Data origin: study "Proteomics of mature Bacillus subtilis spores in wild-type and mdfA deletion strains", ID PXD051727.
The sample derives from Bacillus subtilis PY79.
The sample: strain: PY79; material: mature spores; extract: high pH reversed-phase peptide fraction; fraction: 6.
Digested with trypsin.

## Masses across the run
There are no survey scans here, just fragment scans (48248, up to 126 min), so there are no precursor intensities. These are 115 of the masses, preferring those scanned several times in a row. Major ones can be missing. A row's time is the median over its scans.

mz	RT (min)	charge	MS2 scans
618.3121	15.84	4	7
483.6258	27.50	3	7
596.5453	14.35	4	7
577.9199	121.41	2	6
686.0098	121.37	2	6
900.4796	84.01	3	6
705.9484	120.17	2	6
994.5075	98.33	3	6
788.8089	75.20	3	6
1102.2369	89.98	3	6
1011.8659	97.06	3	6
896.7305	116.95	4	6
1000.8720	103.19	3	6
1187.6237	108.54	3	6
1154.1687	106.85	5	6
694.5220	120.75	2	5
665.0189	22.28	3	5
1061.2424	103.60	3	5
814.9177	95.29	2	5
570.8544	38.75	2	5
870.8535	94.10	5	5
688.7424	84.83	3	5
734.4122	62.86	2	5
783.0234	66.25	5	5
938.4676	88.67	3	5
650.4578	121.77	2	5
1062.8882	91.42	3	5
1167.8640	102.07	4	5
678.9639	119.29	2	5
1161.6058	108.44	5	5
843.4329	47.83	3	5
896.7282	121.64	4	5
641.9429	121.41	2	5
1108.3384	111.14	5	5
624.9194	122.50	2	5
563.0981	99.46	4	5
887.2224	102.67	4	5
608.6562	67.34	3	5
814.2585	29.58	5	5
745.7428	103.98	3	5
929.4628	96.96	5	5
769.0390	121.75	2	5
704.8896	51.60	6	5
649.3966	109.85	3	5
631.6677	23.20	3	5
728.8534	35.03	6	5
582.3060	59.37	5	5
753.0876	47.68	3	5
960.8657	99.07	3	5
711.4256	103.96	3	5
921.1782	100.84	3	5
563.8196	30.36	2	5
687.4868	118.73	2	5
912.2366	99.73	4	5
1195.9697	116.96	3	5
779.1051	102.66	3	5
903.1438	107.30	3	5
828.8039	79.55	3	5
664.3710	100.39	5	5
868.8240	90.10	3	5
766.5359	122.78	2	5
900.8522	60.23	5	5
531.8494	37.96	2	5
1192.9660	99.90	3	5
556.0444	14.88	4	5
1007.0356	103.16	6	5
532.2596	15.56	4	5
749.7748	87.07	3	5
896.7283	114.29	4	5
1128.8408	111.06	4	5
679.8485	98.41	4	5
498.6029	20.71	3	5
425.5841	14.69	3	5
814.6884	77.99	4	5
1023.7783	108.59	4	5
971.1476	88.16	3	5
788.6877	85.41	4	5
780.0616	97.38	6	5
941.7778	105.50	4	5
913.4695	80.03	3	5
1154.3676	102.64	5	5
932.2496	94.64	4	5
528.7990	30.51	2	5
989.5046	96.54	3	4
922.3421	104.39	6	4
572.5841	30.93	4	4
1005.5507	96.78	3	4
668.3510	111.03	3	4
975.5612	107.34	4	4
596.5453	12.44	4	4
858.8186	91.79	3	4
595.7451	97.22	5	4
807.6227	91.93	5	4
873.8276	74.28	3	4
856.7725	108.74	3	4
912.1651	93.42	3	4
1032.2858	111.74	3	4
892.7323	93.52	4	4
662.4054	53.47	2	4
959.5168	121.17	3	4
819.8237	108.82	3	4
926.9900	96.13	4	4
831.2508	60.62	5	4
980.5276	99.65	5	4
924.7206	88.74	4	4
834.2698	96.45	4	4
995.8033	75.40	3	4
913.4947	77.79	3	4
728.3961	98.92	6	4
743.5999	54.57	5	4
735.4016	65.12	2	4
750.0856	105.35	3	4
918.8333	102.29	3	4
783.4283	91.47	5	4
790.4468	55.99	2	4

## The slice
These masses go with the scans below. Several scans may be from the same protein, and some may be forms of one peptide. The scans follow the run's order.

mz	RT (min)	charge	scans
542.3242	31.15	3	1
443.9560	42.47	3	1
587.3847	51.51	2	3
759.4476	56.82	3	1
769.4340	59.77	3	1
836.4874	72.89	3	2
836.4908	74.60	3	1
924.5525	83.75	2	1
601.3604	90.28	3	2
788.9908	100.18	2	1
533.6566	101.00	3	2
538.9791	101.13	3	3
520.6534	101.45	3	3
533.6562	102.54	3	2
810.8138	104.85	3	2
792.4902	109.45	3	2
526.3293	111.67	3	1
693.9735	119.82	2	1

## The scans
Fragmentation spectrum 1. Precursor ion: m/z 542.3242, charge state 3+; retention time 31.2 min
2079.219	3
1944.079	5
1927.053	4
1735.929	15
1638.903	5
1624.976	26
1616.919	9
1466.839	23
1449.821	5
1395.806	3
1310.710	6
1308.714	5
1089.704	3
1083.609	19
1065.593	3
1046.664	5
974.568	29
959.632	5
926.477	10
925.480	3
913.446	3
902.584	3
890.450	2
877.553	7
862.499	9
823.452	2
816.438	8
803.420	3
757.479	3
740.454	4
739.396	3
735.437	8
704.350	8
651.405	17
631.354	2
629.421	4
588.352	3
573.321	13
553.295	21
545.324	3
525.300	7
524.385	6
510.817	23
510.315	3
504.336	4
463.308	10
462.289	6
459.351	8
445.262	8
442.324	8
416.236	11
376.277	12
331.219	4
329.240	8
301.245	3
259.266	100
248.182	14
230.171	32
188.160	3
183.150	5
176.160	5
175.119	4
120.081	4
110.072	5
Possible peptides: {"[TMT6plex]-SK[TMT6plex]QGN[Deamidated]FQK[TMT6plex]": 0.55}
Source protein: Aspartate-proton symporter (yveA, O07002), if the peptide is right
Assigned peaks: 120.081 -> imm F | 230.171 -> whole tag | 376.277 -> y1 | 504.336 -> y2 | 651.405 -> y3 | 823.452 -> y5 | 974.568 -> b5 | 1624.976 -> precursor

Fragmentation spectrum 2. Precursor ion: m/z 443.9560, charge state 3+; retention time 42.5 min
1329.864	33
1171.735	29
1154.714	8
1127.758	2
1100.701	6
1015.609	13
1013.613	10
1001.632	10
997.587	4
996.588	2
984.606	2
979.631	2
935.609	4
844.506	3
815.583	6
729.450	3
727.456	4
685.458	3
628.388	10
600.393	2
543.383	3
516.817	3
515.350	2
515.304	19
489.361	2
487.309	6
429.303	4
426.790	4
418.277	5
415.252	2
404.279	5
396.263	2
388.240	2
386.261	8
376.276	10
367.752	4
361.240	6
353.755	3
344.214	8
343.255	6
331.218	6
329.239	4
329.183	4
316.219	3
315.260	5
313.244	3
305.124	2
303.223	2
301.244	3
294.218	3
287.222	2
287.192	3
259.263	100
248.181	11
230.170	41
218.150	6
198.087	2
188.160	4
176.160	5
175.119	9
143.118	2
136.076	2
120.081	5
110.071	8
Possible peptides: {"[TMT6plex]-VGELVAK[TMT6plex]R": 0.90}
Source protein: Large ribosomal subunit protein uL18 (rplR, P46899)
Assigned peaks: 175.119 -> y1 | 230.170 -> whole tag | 301.244 -> a1 | 329.239 -> b1 | 386.261 -> b2 | 487.309 -> a3 | 515.304 -> b3 | 515.350 -> y2-NH3 | 600.393 -> a4 | 628.388 -> b4 | 685.458 -> y4-NH3 | 727.456 -> b5 | 984.606 -> y7-NH3 | 1001.632 -> y7 | 1329.864 -> precursor

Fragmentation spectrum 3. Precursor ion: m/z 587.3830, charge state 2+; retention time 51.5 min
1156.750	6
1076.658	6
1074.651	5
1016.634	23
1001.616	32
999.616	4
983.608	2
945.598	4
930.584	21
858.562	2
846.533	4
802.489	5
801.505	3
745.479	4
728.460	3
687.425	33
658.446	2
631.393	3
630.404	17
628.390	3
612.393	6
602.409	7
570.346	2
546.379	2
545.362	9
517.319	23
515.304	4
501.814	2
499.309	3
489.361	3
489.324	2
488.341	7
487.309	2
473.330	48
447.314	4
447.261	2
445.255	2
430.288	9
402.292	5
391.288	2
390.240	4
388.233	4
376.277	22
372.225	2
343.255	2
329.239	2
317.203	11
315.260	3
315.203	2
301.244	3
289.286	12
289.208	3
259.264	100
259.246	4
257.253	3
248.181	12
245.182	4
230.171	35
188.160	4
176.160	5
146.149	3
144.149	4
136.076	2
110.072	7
Compared with scan 2, the neutral mass is about 156.09 Da lighter. Shared peaks include scan 2's b1, b3 and b4.
Possible peptides: {"[TMT6plex]-VGELVAK[TMT6plex]": 0.90}
Source protein: Large ribosomal subunit protein uL18 (rplR, P46899)
Assigned peaks: 230.171 -> whole tag | 301.244 -> a1 | 329.239 -> b1 | 376.277 -> y1 | 430.288 -> y2-NH3 | 447.314 -> y2 | 487.309 -> a3 | 515.304 -> b3 | 546.379 -> y3 | 628.390 -> b4

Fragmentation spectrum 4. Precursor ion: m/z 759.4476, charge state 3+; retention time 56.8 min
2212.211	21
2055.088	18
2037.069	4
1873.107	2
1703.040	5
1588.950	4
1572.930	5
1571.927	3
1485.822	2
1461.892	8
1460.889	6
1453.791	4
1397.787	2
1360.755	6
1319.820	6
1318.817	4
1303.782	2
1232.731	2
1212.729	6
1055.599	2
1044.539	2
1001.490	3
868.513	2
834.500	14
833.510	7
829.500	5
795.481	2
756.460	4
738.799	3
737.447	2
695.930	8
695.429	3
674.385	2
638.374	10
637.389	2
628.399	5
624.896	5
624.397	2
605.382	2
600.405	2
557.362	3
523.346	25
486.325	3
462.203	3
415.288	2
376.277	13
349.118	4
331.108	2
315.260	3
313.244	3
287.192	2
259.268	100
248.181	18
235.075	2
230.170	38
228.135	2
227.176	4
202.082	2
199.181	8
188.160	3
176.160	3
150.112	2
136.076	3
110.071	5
Possible peptides: {"IINSM[Oxidation]LQAAAGK[TMT6plex]PVNFK[TMT6plex]": 0.99}
Source protein: Global transcriptional regulator CodY (codY, P39779)
Assigned peaks: 199.181 -> a2 | 227.176 -> b2 | 230.170 -> whole tag | 376.277 -> y1 | 523.346 -> y2 | 624.397 -> y7²⁺ | 637.389 -> y3 | 695.429 -> y9²⁺ | 833.510 -> y5 | 1318.817 -> y8 | 1319.820 -> y8 13C | 1460.889 -> y10 | 1461.892 -> y10 13C | 1571.927 -> y11-NH3 | 1588.950 -> y11

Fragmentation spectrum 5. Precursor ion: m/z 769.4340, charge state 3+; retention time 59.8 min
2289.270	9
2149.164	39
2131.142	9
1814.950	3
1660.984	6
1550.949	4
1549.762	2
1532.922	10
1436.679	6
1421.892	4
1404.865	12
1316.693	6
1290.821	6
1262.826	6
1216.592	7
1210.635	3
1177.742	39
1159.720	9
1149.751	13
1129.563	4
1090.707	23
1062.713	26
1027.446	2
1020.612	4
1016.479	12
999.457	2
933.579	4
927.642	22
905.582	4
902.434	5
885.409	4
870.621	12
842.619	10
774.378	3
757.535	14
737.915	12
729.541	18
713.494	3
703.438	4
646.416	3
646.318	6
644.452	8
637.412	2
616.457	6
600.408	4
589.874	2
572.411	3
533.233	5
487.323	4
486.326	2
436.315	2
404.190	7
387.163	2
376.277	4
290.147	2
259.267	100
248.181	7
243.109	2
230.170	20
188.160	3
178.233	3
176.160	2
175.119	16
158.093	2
Possible peptides: {"[TMT6plex]-GK[TMT6plex]LLGYSINQQIENDR": 0.99}
Source protein: Global transcriptional regulator CodY (codY, P39779)
Assigned peaks: 158.093 -> y1-NH3 | 175.119 -> y1 | 230.170 -> whole tag | 243.109 -> int(NQ) | 290.147 -> y2 | 387.163 -> y3-NH3 | 404.190 -> y3 | 533.233 -> y4 | 616.457 -> a2 | 644.452 -> b2 | 646.318 -> y5 | 729.541 -> a3 | 757.535 -> b3 | 774.378 -> y6 | 870.621 -> b4 | 885.409 -> y7-NH3 | 902.434 -> y7 | 927.642 -> b5 | 999.457 -> y8-NH3 | 1016.479 -> y8 | 1062.713 -> a6 | 1090.707 -> b6 | 1129.563 -> y9 | 1159.720 -> b7-H2O | 1177.742 -> b7 | 1216.592 -> y10 | 1262.826 -> a8 | 1290.821 -> b8 | 1404.865 -> b9 | 1436.679 -> y12 | 1532.922 -> b10 | 1549.762 -> y13 | 1660.984 -> b11

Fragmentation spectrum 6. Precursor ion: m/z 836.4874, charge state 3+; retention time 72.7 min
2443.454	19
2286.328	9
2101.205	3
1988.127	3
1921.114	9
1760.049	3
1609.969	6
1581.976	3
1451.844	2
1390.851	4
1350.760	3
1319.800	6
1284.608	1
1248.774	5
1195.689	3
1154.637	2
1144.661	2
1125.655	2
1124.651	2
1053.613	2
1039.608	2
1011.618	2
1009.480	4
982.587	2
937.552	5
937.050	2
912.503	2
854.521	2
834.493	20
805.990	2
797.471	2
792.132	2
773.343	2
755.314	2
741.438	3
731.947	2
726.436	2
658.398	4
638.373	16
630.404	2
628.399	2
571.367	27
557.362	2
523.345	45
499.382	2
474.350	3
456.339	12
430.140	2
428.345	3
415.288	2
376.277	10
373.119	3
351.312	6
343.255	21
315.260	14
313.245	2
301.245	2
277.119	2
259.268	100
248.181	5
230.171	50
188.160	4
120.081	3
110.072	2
Possible peptides: {"[TMT6plex]-IIN[Deamidated]SM[Oxidation]LQAAAGK[TMT6plex]PVN[Deamidated]FK[TMT6plex]": 0.99}
Source protein: Global transcriptional regulator CodY (codY, P39779)
Assigned peaks: 120.081 -> imm F | 230.171 -> whole tag | 315.260 -> a1 | 343.255 -> b1 | 376.277 -> y1 | 428.345 -> a2 | 456.339 -> b2 | 523.345 -> y2 | 557.362 -> int(AAGK[TMT6plex]) | 571.367 -> b3 | 630.404 -> a4 | 638.373 -> y3 | 658.398 -> b4 | 741.438 -> b5-CH4SO | 834.493 -> y5 | 854.521 -> b6-CH4SO | 1053.613 -> b8-CH4SO | 1124.651 -> b9-CH4SO | 1195.689 -> b10-CH4SO | 1248.774 -> y7 | 1390.851 -> y9 | 1609.969 -> b12-CH4SO | 1921.114 -> b15-CH4SO | 1988.127 -> y15-CH4SO | 2101.205 -> y16-CH4SO

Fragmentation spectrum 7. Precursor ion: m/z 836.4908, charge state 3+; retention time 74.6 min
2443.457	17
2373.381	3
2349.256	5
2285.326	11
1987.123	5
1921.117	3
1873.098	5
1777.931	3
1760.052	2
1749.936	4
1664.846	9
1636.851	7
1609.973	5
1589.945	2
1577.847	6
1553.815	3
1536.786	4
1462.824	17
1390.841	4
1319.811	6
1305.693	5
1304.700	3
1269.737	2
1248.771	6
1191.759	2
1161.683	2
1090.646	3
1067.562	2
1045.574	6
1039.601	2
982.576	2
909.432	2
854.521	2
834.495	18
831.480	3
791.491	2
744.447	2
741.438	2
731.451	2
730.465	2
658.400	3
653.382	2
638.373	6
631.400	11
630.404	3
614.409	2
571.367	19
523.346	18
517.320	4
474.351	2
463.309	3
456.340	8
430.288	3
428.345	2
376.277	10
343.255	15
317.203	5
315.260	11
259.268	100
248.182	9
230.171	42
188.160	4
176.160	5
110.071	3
The same precursor as scan 6, but 2 min later. Shared peaks include scan 6's b3, b4, y1, y2, y3, y5, y7 and y9.
Possible peptides: {"[TMT6plex]-IIN[Deamidated]SM[Oxidation]LQAAAGK[TMT6plex]PVN[Deamidated]FK[TMT6plex]": 0.99}
Source protein: Global transcriptional regulator CodY (codY, P39779)
Assigned peaks: 230.171 -> whole tag | 315.260 -> a1 | 343.255 -> b1 | 376.277 -> y1 | 428.345 -> a2 | 456.340 -> b2 | 523.346 -> y2 | 571.367 -> b3 | 630.404 -> a4 | 638.373 -> y3 | 658.400 -> b4 | 731.451 -> y10²⁺ | 741.438 -> b5-CH4SO | 834.495 -> y5 | 854.521 -> b6-CH4SO | 982.576 -> b7-CH4SO | 1191.759 -> y6 | 1248.771 -> y7 | 1319.811 -> y8 | 1390.841 -> y9 | 1589.945 -> y11 | 1609.973 -> b12-CH4SO | 1873.098 -> y14-CH4SO | 1921.117 -> b15-CH4SO

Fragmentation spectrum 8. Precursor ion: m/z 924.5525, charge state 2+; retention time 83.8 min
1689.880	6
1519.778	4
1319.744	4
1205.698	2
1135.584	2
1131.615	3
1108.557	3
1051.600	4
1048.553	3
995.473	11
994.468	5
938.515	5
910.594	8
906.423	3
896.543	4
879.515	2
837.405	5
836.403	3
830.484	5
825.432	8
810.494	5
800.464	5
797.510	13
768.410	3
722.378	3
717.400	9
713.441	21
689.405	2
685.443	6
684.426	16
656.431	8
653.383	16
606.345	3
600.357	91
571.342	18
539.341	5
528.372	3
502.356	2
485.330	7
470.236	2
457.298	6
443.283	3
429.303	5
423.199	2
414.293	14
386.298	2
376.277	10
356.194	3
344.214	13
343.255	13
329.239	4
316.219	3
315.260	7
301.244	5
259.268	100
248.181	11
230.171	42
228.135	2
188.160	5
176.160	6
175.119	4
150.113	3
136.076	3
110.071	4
Possible peptides: {"[TMT6plex]-NINLIIIGN[Deamidated]NYK[TMT6plex]": 0.99}
Source protein: HTH-type transcriptional regulator IolR (iolR, P46337)
Assigned peaks: 136.076 -> imm Y | 230.171 -> whole tag | 316.219 -> a1 | 344.214 -> b1 | 376.277 -> y1 | 429.303 -> a2 | 457.298 -> b2 | 539.341 -> y2 | 571.342 -> b3 | 653.383 -> y3 | 656.431 -> a4 | 684.426 -> b4 | 768.410 -> y4 | 797.510 -> b5 | 825.432 -> y5 | 910.594 -> b6 | 938.515 -> y6 | 1051.600 -> y7

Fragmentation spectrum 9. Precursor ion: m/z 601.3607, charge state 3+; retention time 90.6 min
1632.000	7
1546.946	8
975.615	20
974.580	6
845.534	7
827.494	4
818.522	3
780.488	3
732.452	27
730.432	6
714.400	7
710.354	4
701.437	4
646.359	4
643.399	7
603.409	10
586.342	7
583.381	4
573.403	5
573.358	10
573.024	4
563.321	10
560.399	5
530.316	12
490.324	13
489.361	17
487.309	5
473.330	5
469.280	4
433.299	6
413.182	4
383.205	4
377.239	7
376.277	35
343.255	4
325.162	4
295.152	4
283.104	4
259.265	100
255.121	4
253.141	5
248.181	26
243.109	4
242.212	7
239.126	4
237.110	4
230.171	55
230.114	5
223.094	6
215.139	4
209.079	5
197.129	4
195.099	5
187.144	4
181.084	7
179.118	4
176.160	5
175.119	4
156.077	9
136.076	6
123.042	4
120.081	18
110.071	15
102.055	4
Possible peptides: {"[TMT6plex]-FLIELENLK[TMT6plex]SH isolated at M+1": 0.99}
Source protein: Global transcriptional regulator CodY (codY, P39779)
Assigned peaks: 102.055 -> imm E | 110.071 -> imm H | 120.081 -> imm F | 156.077 -> y1 | 230.171 -> whole tag | 243.109 -> y2 | 377.239 -> b1 | 490.324 -> b2 | 603.409 -> b3 | 732.452 -> b4 | 827.494 -> y5 | 845.534 -> b5 | 974.580 -> b6

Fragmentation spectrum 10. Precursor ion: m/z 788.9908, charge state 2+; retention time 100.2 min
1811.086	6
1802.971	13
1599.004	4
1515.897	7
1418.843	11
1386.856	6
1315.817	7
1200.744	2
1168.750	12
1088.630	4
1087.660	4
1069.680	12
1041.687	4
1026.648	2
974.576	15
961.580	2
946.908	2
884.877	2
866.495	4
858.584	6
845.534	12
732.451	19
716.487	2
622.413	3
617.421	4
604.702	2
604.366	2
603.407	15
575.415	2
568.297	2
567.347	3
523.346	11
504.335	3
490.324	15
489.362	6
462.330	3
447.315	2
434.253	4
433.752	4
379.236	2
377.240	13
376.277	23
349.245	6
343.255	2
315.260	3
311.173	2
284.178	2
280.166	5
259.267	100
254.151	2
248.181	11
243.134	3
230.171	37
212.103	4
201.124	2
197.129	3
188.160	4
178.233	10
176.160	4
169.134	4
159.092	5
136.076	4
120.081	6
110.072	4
Possible peptides: {"[TMT6plex]-FLIELENLK[TMT6plex]": 0.99}
Source protein: Global transcriptional regulator CodY (codY, P39779)
Assigned peaks: 120.081 -> imm F | 230.171 -> whole tag | 349.245 -> a1 | 376.277 -> y1 | 377.240 -> b1 | 462.330 -> a2 | 489.362 -> y2 | 490.324 -> b2 | 575.415 -> a3 | 603.407 -> b3 | 732.451 -> b4 | 845.534 -> b5 | 974.576 -> b6 | 1087.660 -> y7 | 1088.630 -> b7 | 1200.744 -> y8

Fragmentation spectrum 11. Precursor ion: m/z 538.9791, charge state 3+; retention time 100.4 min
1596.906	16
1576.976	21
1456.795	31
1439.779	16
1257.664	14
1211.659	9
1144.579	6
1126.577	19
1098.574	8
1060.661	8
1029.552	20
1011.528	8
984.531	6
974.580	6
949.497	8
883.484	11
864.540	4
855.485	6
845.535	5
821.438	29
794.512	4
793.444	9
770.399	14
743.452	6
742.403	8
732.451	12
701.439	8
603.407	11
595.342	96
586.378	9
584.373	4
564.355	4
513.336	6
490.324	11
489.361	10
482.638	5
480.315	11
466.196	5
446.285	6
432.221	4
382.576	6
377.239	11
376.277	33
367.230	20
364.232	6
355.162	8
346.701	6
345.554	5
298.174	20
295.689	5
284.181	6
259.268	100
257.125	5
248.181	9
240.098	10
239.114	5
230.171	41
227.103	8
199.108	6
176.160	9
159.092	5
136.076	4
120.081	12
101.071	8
Compared with scan 10, this peptide measures about 37.95 Da heavier. The peaks in common include that scan's b1, b2, b3, y1 and y2. Moved by the same mass: scan 10's b4 to 770.399, b5 to 883.484, b7 to 1126.577.
Possible peptides: {"[TMT6plex]-FLIELENLK[TMT6plex] with a calcium ion in place of two protons (+37.947 Da) (unlocalised)": 0.90}
Source protein: Global transcriptional regulator CodY (codY, P39779)
Assigned peaks: 120.081 -> imm F | 230.171 -> whole tag | 376.277 -> y1 | 377.239 -> b1 | 489.361 -> y2 | 490.324 -> b2 | 586.378 -> y3-NH3 | 603.407 -> b3 | 732.451 -> y4 | 742.403 -> a4 | 770.399 -> b4 | 845.535 -> y5 | 855.485 -> a5 | 883.484 -> b5 | 1098.574 -> a7 | 1126.577 -> b7

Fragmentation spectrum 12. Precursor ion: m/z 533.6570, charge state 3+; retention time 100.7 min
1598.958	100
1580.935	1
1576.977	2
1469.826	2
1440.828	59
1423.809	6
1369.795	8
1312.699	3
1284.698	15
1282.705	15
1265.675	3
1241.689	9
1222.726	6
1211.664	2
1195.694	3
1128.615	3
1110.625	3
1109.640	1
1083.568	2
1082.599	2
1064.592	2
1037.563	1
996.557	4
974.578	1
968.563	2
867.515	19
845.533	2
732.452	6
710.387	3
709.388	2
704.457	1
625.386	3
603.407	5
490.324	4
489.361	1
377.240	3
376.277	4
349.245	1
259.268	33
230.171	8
Possible peptides: no peptide assigned

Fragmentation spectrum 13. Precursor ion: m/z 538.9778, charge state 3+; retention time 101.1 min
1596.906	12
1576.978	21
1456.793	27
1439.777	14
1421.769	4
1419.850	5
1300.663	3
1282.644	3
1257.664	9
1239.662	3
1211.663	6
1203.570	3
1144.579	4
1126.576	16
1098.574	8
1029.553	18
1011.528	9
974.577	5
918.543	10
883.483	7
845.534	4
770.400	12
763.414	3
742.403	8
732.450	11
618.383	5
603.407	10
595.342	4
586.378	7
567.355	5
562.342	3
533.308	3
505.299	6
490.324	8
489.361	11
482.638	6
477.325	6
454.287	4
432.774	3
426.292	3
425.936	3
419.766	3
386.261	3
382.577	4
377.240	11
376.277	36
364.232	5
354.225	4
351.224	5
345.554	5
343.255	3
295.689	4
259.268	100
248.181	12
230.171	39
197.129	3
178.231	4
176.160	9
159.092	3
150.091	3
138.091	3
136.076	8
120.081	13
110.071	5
The same precursor as scan 11. The peaks in common include scan 11's b3, b4, b5, b7, y1, y2, y4 and y5.
Possible peptides: {"[TMT6plex]-FLIELENLK[TMT6plex] with a calcium ion in place of two protons (+37.947 Da); the site is not settled": 0.90}
Source protein: Global transcriptional regulator CodY (codY, P39779)
Assigned peaks: 120.081 -> imm F | 230.171 -> whole tag | 376.277 -> y1 | 377.240 -> b1 | 489.361 -> y2 | 490.324 -> b2 | 533.308 -> precursor-NH3³⁺ | 586.378 -> y3-NH3 | 603.407 -> b3 | 732.450 -> y4 | 742.403 -> a4 | 770.400 -> b4 | 845.534 -> y5 | 883.483 -> b5 | 1098.574 -> a7 | 1126.576 -> b7 | 1211.663 -> a8 | 1239.662 -> b8

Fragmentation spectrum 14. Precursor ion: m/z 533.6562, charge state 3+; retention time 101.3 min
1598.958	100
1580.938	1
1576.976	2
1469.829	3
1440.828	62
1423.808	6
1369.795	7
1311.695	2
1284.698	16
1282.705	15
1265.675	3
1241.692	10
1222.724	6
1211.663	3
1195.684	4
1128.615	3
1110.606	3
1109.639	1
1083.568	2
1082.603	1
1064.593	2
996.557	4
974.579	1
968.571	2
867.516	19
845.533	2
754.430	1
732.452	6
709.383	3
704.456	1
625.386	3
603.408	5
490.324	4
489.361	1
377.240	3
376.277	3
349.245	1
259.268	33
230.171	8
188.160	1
Possible peptides: no peptide assigned

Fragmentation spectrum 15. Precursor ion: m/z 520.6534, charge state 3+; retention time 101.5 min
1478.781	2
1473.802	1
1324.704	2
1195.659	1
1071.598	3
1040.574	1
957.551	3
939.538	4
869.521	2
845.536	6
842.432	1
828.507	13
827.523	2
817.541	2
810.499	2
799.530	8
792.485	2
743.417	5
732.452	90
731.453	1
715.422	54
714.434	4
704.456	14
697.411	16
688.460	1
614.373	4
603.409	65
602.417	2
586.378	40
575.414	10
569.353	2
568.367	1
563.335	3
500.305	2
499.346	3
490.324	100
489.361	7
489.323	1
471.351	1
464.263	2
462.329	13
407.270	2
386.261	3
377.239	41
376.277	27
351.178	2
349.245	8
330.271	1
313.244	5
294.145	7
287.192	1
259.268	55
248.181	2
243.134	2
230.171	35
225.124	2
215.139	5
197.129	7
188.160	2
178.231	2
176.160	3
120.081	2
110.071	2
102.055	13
Relative to scan 10, the neutral mass is about 17.03 Da lighter. Recurring here: that scan's b1, b2, b3, b4, b5, y1 and y2. Shifted by that mass: scan 10's b7 to 1071.598.
Possible peptides: {"[TMT6plex]-FLIELEN[Ammonia-loss]LK[TMT6plex]": 0.75}
Source protein: Global transcriptional regulator CodY (codY, P39779), if the peptide is right
Assigned peaks: 102.055 -> imm E | 120.081 -> imm F | 215.139 -> int(IE-CO) | 225.124 -> int(IE-H2O) | 230.171 -> whole tag | 243.134 -> int(IE) | 349.245 -> a1 | 376.277 -> y1 | 377.239 -> b1 | 462.329 -> a2 | 471.351 -> y2-H2O | 489.361 -> y2 | 490.324 -> b2 | 568.367 -> y3-H2O | 569.353 -> y3-NH3 | 575.414 -> a3 | 586.378 -> y3 | 603.409 -> b3 | 697.411 -> y4-H2O | 704.456 -> a4 | 714.434 -> b4-H2O | 715.422 -> y4 | 732.452 -> b4 | 810.499 -> y5-H2O | 817.541 -> a5 | 827.523 -> b5-H2O | 828.507 -> y5 | 845.536 -> b5 | 939.538 -> y6-H2O | 957.551 -> y6 | 1071.598 -> b7

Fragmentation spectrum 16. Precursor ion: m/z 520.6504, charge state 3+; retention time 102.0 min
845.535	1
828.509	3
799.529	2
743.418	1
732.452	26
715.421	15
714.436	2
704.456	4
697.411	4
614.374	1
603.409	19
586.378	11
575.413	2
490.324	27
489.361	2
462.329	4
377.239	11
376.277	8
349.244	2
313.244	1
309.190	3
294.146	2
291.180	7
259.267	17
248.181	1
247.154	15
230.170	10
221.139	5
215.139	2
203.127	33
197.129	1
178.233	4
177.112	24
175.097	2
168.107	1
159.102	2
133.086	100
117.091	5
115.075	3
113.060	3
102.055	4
Compared with scan 10, the neutral mass is about 17.04 Da lighter. Recurring here: scan 10's b1, b2, b3, b4, b5, y1 and y2.
Possible peptides: {"[TMT6plex]-FLIELEN[Ammonia-loss]LK[TMT6plex]": 0.75}
Source protein: Global transcriptional regulator CodY (codY, P39779), if the peptide is right
Assigned peaks: 102.055 -> imm E | 230.170 -> whole tag | 349.244 -> a1 | 376.277 -> y1 | 377.239 -> b1 | 462.329 -> a2 | 489.361 -> y2 | 490.324 -> b2 | 575.413 -> a3 | 586.378 -> y3 | 603.409 -> b3 | 697.411 -> y4-H2O | 704.456 -> a4 | 714.436 -> b4-H2O | 715.421 -> y4 | 732.452 -> b4 | 828.509 -> y5 | 845.535 -> b5

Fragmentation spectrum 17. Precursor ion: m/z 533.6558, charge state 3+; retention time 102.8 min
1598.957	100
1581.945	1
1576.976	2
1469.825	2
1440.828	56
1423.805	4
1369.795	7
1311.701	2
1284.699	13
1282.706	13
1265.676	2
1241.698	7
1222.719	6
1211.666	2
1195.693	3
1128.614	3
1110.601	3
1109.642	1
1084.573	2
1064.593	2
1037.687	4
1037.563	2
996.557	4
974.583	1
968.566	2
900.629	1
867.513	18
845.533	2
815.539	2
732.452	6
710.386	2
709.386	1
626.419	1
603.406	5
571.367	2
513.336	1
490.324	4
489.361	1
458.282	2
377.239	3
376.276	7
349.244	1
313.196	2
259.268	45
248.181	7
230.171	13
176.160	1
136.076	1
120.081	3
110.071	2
Possible peptides: unassigned

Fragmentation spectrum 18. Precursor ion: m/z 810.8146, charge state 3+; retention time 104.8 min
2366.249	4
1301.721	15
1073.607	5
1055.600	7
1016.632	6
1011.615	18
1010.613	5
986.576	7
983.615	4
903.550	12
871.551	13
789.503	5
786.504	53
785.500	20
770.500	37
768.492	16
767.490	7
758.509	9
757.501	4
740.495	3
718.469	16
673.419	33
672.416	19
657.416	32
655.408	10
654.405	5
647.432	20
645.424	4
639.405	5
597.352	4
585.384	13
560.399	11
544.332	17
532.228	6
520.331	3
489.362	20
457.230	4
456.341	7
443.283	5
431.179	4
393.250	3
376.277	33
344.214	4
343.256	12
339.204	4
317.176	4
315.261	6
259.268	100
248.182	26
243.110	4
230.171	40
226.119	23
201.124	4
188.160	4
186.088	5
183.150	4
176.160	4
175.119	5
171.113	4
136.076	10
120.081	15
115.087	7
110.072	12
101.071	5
Possible peptides: {"[TMT6plex]-NVTILTN[Deamidated]SLDIINAASALK[TMT6plex]": 0.99}
Source protein: HTH-type transcriptional regulator IolR (iolR, P46337)
Assigned peaks: 230.171 -> whole tag | 344.214 -> b1 | 376.277 -> y1 | 431.179 -> int(N[Deamidated]SLD) | 443.283 -> b2 | 489.362 -> y2 | 544.332 -> b3 | 560.399 -> y3 | 639.405 -> b4-H2O | 647.432 -> y4 | 657.416 -> b4 | 718.469 -> y5 | 770.500 -> b5 | 789.503 -> y6 | 871.551 -> b6 | 903.550 -> y7 | 986.576 -> b7 | 1016.632 -> y8 | 1055.600 -> b8-H2O | 1073.607 -> b8 | 1301.721 -> b10

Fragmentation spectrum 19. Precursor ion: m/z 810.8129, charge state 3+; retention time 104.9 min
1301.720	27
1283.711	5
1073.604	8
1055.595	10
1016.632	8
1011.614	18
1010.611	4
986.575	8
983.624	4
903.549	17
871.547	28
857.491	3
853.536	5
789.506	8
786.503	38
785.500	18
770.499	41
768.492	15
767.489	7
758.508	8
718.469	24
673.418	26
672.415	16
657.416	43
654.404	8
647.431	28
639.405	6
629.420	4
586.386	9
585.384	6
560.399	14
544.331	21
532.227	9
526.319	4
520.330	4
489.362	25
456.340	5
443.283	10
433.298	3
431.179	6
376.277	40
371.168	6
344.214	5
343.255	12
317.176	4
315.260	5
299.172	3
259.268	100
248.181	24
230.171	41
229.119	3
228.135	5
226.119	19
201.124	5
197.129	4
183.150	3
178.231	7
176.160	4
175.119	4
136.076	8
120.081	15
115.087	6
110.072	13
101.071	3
Same precursor as scan 18 and at about the same time. The peaks in common include that scan's y1, y2, y3, y4, y5, y6, y7 and y8.
Possible peptides: {"[TMT6plex]-NVTILTN[Deamidated]SLDIINAASALK[TMT6plex]": 0.99}
Source protein: HTH-type transcriptional regulator IolR (iolR, P46337)
Assigned peaks: 201.124 -> int(VT) | 228.135 -> int(IN) | 229.119 -> int(LD) | 230.171 -> whole tag | 299.172 -> int(INA) | 344.214 -> b1 | 376.277 -> y1 | 431.179 -> int(N[Deamidated]SLD) | 443.283 -> b2 | 489.362 -> y2 | 526.319 -> b3-H2O | 544.331 -> b3 | 560.399 -> y3 | 629.420 -> y4-H2O | 639.405 -> b4-H2O | 647.431 -> y4 | 657.416 -> b4 | 718.469 -> y5 | 770.499 -> b5 | 789.506 -> y6 | 853.536 -> b6-H2O | 871.547 -> b6 | 903.549 -> y7 | 986.575 -> b7 | 1016.632 -> y8 | 1055.595 -> b8-H2O | 1073.604 -> b8 | 1283.711 -> b10-H2O | 1301.720 -> b10

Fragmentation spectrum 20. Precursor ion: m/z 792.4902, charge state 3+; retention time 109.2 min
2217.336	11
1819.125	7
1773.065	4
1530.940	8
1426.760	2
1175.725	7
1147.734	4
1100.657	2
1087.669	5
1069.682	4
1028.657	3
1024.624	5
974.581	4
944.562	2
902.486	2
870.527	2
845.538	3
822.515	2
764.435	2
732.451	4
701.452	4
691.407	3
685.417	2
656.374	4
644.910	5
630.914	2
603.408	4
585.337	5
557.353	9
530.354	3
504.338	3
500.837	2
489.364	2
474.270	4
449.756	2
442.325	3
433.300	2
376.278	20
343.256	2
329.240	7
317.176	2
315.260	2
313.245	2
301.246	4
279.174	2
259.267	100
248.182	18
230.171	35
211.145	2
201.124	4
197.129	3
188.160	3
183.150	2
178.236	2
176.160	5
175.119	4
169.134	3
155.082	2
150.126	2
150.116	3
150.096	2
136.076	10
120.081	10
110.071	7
Against scan 10, the neutral mass is about 798.48 Da heavier. Recurring here: scan 10's y1, y2 and y7. Moved by the same mass: that scan's b1 to 1175.725 (b6 here), b4 to 1530.940 (b9 here), b6 to 1773.065 (b11 here).
Possible peptides: {"[TMT6plex]-VLN[Deamidated]NK[TMT6plex]FLIELENLK[TMT6plex]": 0.98}
Source protein: Global transcriptional regulator CodY (codY, P39779)
Assigned peaks: 120.081 -> imm F | 230.171 -> whole tag | 301.246 -> a1 | 329.240 -> b1 | 376.278 -> y1 | 442.325 -> b2 | 489.364 -> y2 | 557.353 -> b3 | 603.408 -> y3 | 644.910 -> b7²⁺ | 701.452 -> b8²⁺ | 732.451 -> y4 | 822.515 -> b10²⁺ | 845.538 -> y5 | 974.581 -> y6 | 1028.657 -> b5 | 1087.669 -> y7 | 1147.734 -> a6 | 1175.725 -> b6 | 1530.940 -> b9 | 1773.065 -> b11 | 1819.125 -> y11

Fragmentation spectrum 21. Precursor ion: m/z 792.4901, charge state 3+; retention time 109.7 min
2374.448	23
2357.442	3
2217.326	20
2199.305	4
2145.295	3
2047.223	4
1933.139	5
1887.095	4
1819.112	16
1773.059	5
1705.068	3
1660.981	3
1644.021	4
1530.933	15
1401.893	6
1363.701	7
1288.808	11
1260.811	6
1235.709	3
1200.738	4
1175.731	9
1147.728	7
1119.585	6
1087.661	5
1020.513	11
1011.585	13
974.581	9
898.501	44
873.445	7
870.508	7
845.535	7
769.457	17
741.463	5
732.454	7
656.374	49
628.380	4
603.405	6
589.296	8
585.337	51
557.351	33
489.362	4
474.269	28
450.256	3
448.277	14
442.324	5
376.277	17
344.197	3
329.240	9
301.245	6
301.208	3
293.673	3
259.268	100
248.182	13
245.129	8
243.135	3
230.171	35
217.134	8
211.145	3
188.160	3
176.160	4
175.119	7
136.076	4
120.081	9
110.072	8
The same precursor as scan 20. The peaks in common include scan 20's y1, y2, y3, y4, y5, y6, y7 and y11.
Possible peptides: {"[TMT6plex]-VLN[Deamidated]NK[TMT6plex]FLIELENLK[TMT6plex]": 0.98}
Source protein: Global transcriptional regulator CodY (codY, P39779)
Assigned peaks: 120.081 -> imm F | 230.171 -> whole tag | 301.245 -> a1 | 329.240 -> b1 | 376.277 -> y1 | 442.324 -> b2 | 489.362 -> y2 | 557.351 -> b3 | 603.405 -> y3 | 732.454 -> y4 | 845.535 -> y5 | 974.581 -> y6 | 1087.661 -> y7 | 1147.728 -> a6 | 1175.731 -> b6 | 1200.738 -> y8 | 1260.811 -> a7 | 1288.808 -> b7 | 1401.893 -> b8 | 1530.933 -> b9 | 1644.021 -> b10 | 1705.068 -> y10 | 1773.059 -> b11 | 1819.112 -> y11 | 1887.095 -> b12 | 2047.223 -> y13

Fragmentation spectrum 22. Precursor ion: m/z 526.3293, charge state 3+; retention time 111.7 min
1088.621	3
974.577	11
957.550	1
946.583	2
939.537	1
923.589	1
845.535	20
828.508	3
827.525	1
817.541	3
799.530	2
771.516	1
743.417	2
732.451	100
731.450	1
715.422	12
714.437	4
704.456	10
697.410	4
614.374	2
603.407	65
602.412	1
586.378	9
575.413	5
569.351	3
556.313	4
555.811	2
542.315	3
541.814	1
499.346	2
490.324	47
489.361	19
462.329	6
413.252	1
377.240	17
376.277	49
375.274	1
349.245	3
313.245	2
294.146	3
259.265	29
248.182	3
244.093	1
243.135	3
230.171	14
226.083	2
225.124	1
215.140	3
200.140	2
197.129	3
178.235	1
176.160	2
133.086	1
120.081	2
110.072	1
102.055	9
Same neutral mass as scan 10, in a different charge state, but 11 min later. Recurring here: that scan's b2, b3, b4, b5, b6, b7, y1 and y2.
Possible peptides: {"[TMT6plex]-FLIELENLK[TMT6plex]": 0.99}
Source protein: Global transcriptional regulator CodY (codY, P39779)
Assigned peaks: 102.055 -> imm E | 120.081 -> imm F | 215.140 -> int(IE-CO) | 225.124 -> int(IE-H2O) | 226.083 -> int(EN-H2O) | 230.171 -> whole tag | 243.135 -> int(IE) | 244.093 -> int(EN) | 349.245 -> a1 | 376.277 -> y1 | 377.240 -> b1 | 462.329 -> a2 | 489.361 -> y2 | 490.324 -> b2 | 575.413 -> a3 | 586.378 -> y3-NH3 | 603.407 -> b3 | 704.456 -> a4 | 714.437 -> b4-H2O | 715.422 -> y4-NH3 | 732.451 -> b4 | 817.541 -> a5 | 827.525 -> b5-H2O | 828.508 -> y5-NH3 | 845.535 -> b5 | 946.583 -> a6 | 957.550 -> y6-NH3 | 974.577 -> b6 | 1088.621 -> b7

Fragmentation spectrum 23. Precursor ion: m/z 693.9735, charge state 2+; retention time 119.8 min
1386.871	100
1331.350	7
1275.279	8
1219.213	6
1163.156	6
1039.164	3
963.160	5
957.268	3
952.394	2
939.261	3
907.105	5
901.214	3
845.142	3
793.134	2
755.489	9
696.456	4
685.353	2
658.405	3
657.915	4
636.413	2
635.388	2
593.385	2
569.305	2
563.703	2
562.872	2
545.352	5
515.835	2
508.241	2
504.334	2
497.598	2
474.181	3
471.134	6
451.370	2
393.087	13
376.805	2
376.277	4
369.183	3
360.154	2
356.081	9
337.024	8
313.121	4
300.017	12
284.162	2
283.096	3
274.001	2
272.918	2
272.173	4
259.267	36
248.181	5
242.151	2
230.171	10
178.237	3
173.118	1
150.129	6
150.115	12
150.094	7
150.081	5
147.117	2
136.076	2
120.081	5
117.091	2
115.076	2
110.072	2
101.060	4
Possible peptides: no reliable match

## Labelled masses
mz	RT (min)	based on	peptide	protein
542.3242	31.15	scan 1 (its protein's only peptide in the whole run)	[TMT6plex]-SK[TMT6plex]QGN[Deamidated]FQK[TMT6plex] (uncertain)	yveA, if the peptide is right (rests on one peptide)
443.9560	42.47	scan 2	[TMT6plex]-VGELVAK[TMT6plex]R	rplR
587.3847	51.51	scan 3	[TMT6plex]-VGELVAK[TMT6plex]	rplR
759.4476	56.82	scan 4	IINSM[Oxidation]LQAAAGK[TMT6plex]PVNFK[TMT6plex]	codY
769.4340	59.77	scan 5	[TMT6plex]-GK[TMT6plex]LLGYSINQQIENDR	codY
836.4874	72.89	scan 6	[TMT6plex]-IIN[Deamidated]SM[Oxidation]LQAAAGK[TMT6plex]PVN[Deamidated]FK[TMT6plex]	codY
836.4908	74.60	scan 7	[TMT6plex]-IIN[Deamidated]SM[Oxidation]LQAAAGK[TMT6plex]PVN[Deamidated]FK[TMT6plex]	codY
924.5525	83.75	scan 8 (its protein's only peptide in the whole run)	[TMT6plex]-NINLIIIGN[Deamidated]NYK[TMT6plex]	iolR (rests on one peptide)
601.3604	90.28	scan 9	[TMT6plex]-FLIELENLK[TMT6plex]SH isolated at M+1	codY
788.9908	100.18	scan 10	[TMT6plex]-FLIELENLK[TMT6plex]	codY
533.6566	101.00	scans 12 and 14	unknown	-
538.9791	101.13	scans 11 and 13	[TMT6plex]-FLIELENLK[TMT6plex], carrying a calcium ion in place of two protons (+37.947 Da) at an undetermined site	codY
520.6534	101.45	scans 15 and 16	[TMT6plex]-FLIELEN[Ammonia-loss]LK[TMT6plex] (uncertain)	codY, if the peptide is right
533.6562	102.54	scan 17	unknown	-
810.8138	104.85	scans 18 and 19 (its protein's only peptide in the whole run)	[TMT6plex]-NVTILTN[Deamidated]SLDIINAASALK[TMT6plex]	iolR (rests on one peptide)
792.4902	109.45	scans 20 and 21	[TMT6plex]-VLN[Deamidated]NK[TMT6plex]FLIELENLK[TMT6plex]	codY
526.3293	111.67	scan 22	[TMT6plex]-FLIELENLK[TMT6plex]	codY
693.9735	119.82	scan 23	unknown	-

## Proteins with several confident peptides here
- Scans 2 and 3: 2 peptides of Large ribosomal subunit protein uL18 (rplR, P46899). These scans cover residues 77-84 of its 120 residues.
- Scans 4, 5, 6, 7, 9, 10, 11, 13, 20, 21 and 22: 5 peptides of Global transcriptional regulator CodY (codY, P39779). These scans cover residues 9-25, 46-61 and 244-259 of its 259 residues. Scans 15 and 16 may belong here too.
- Scans 8, 18 and 19: 2 peptides of HTH-type transcriptional regulator IolR (iolR, P46337). These scans cover residues 114-144 of its 251 residues.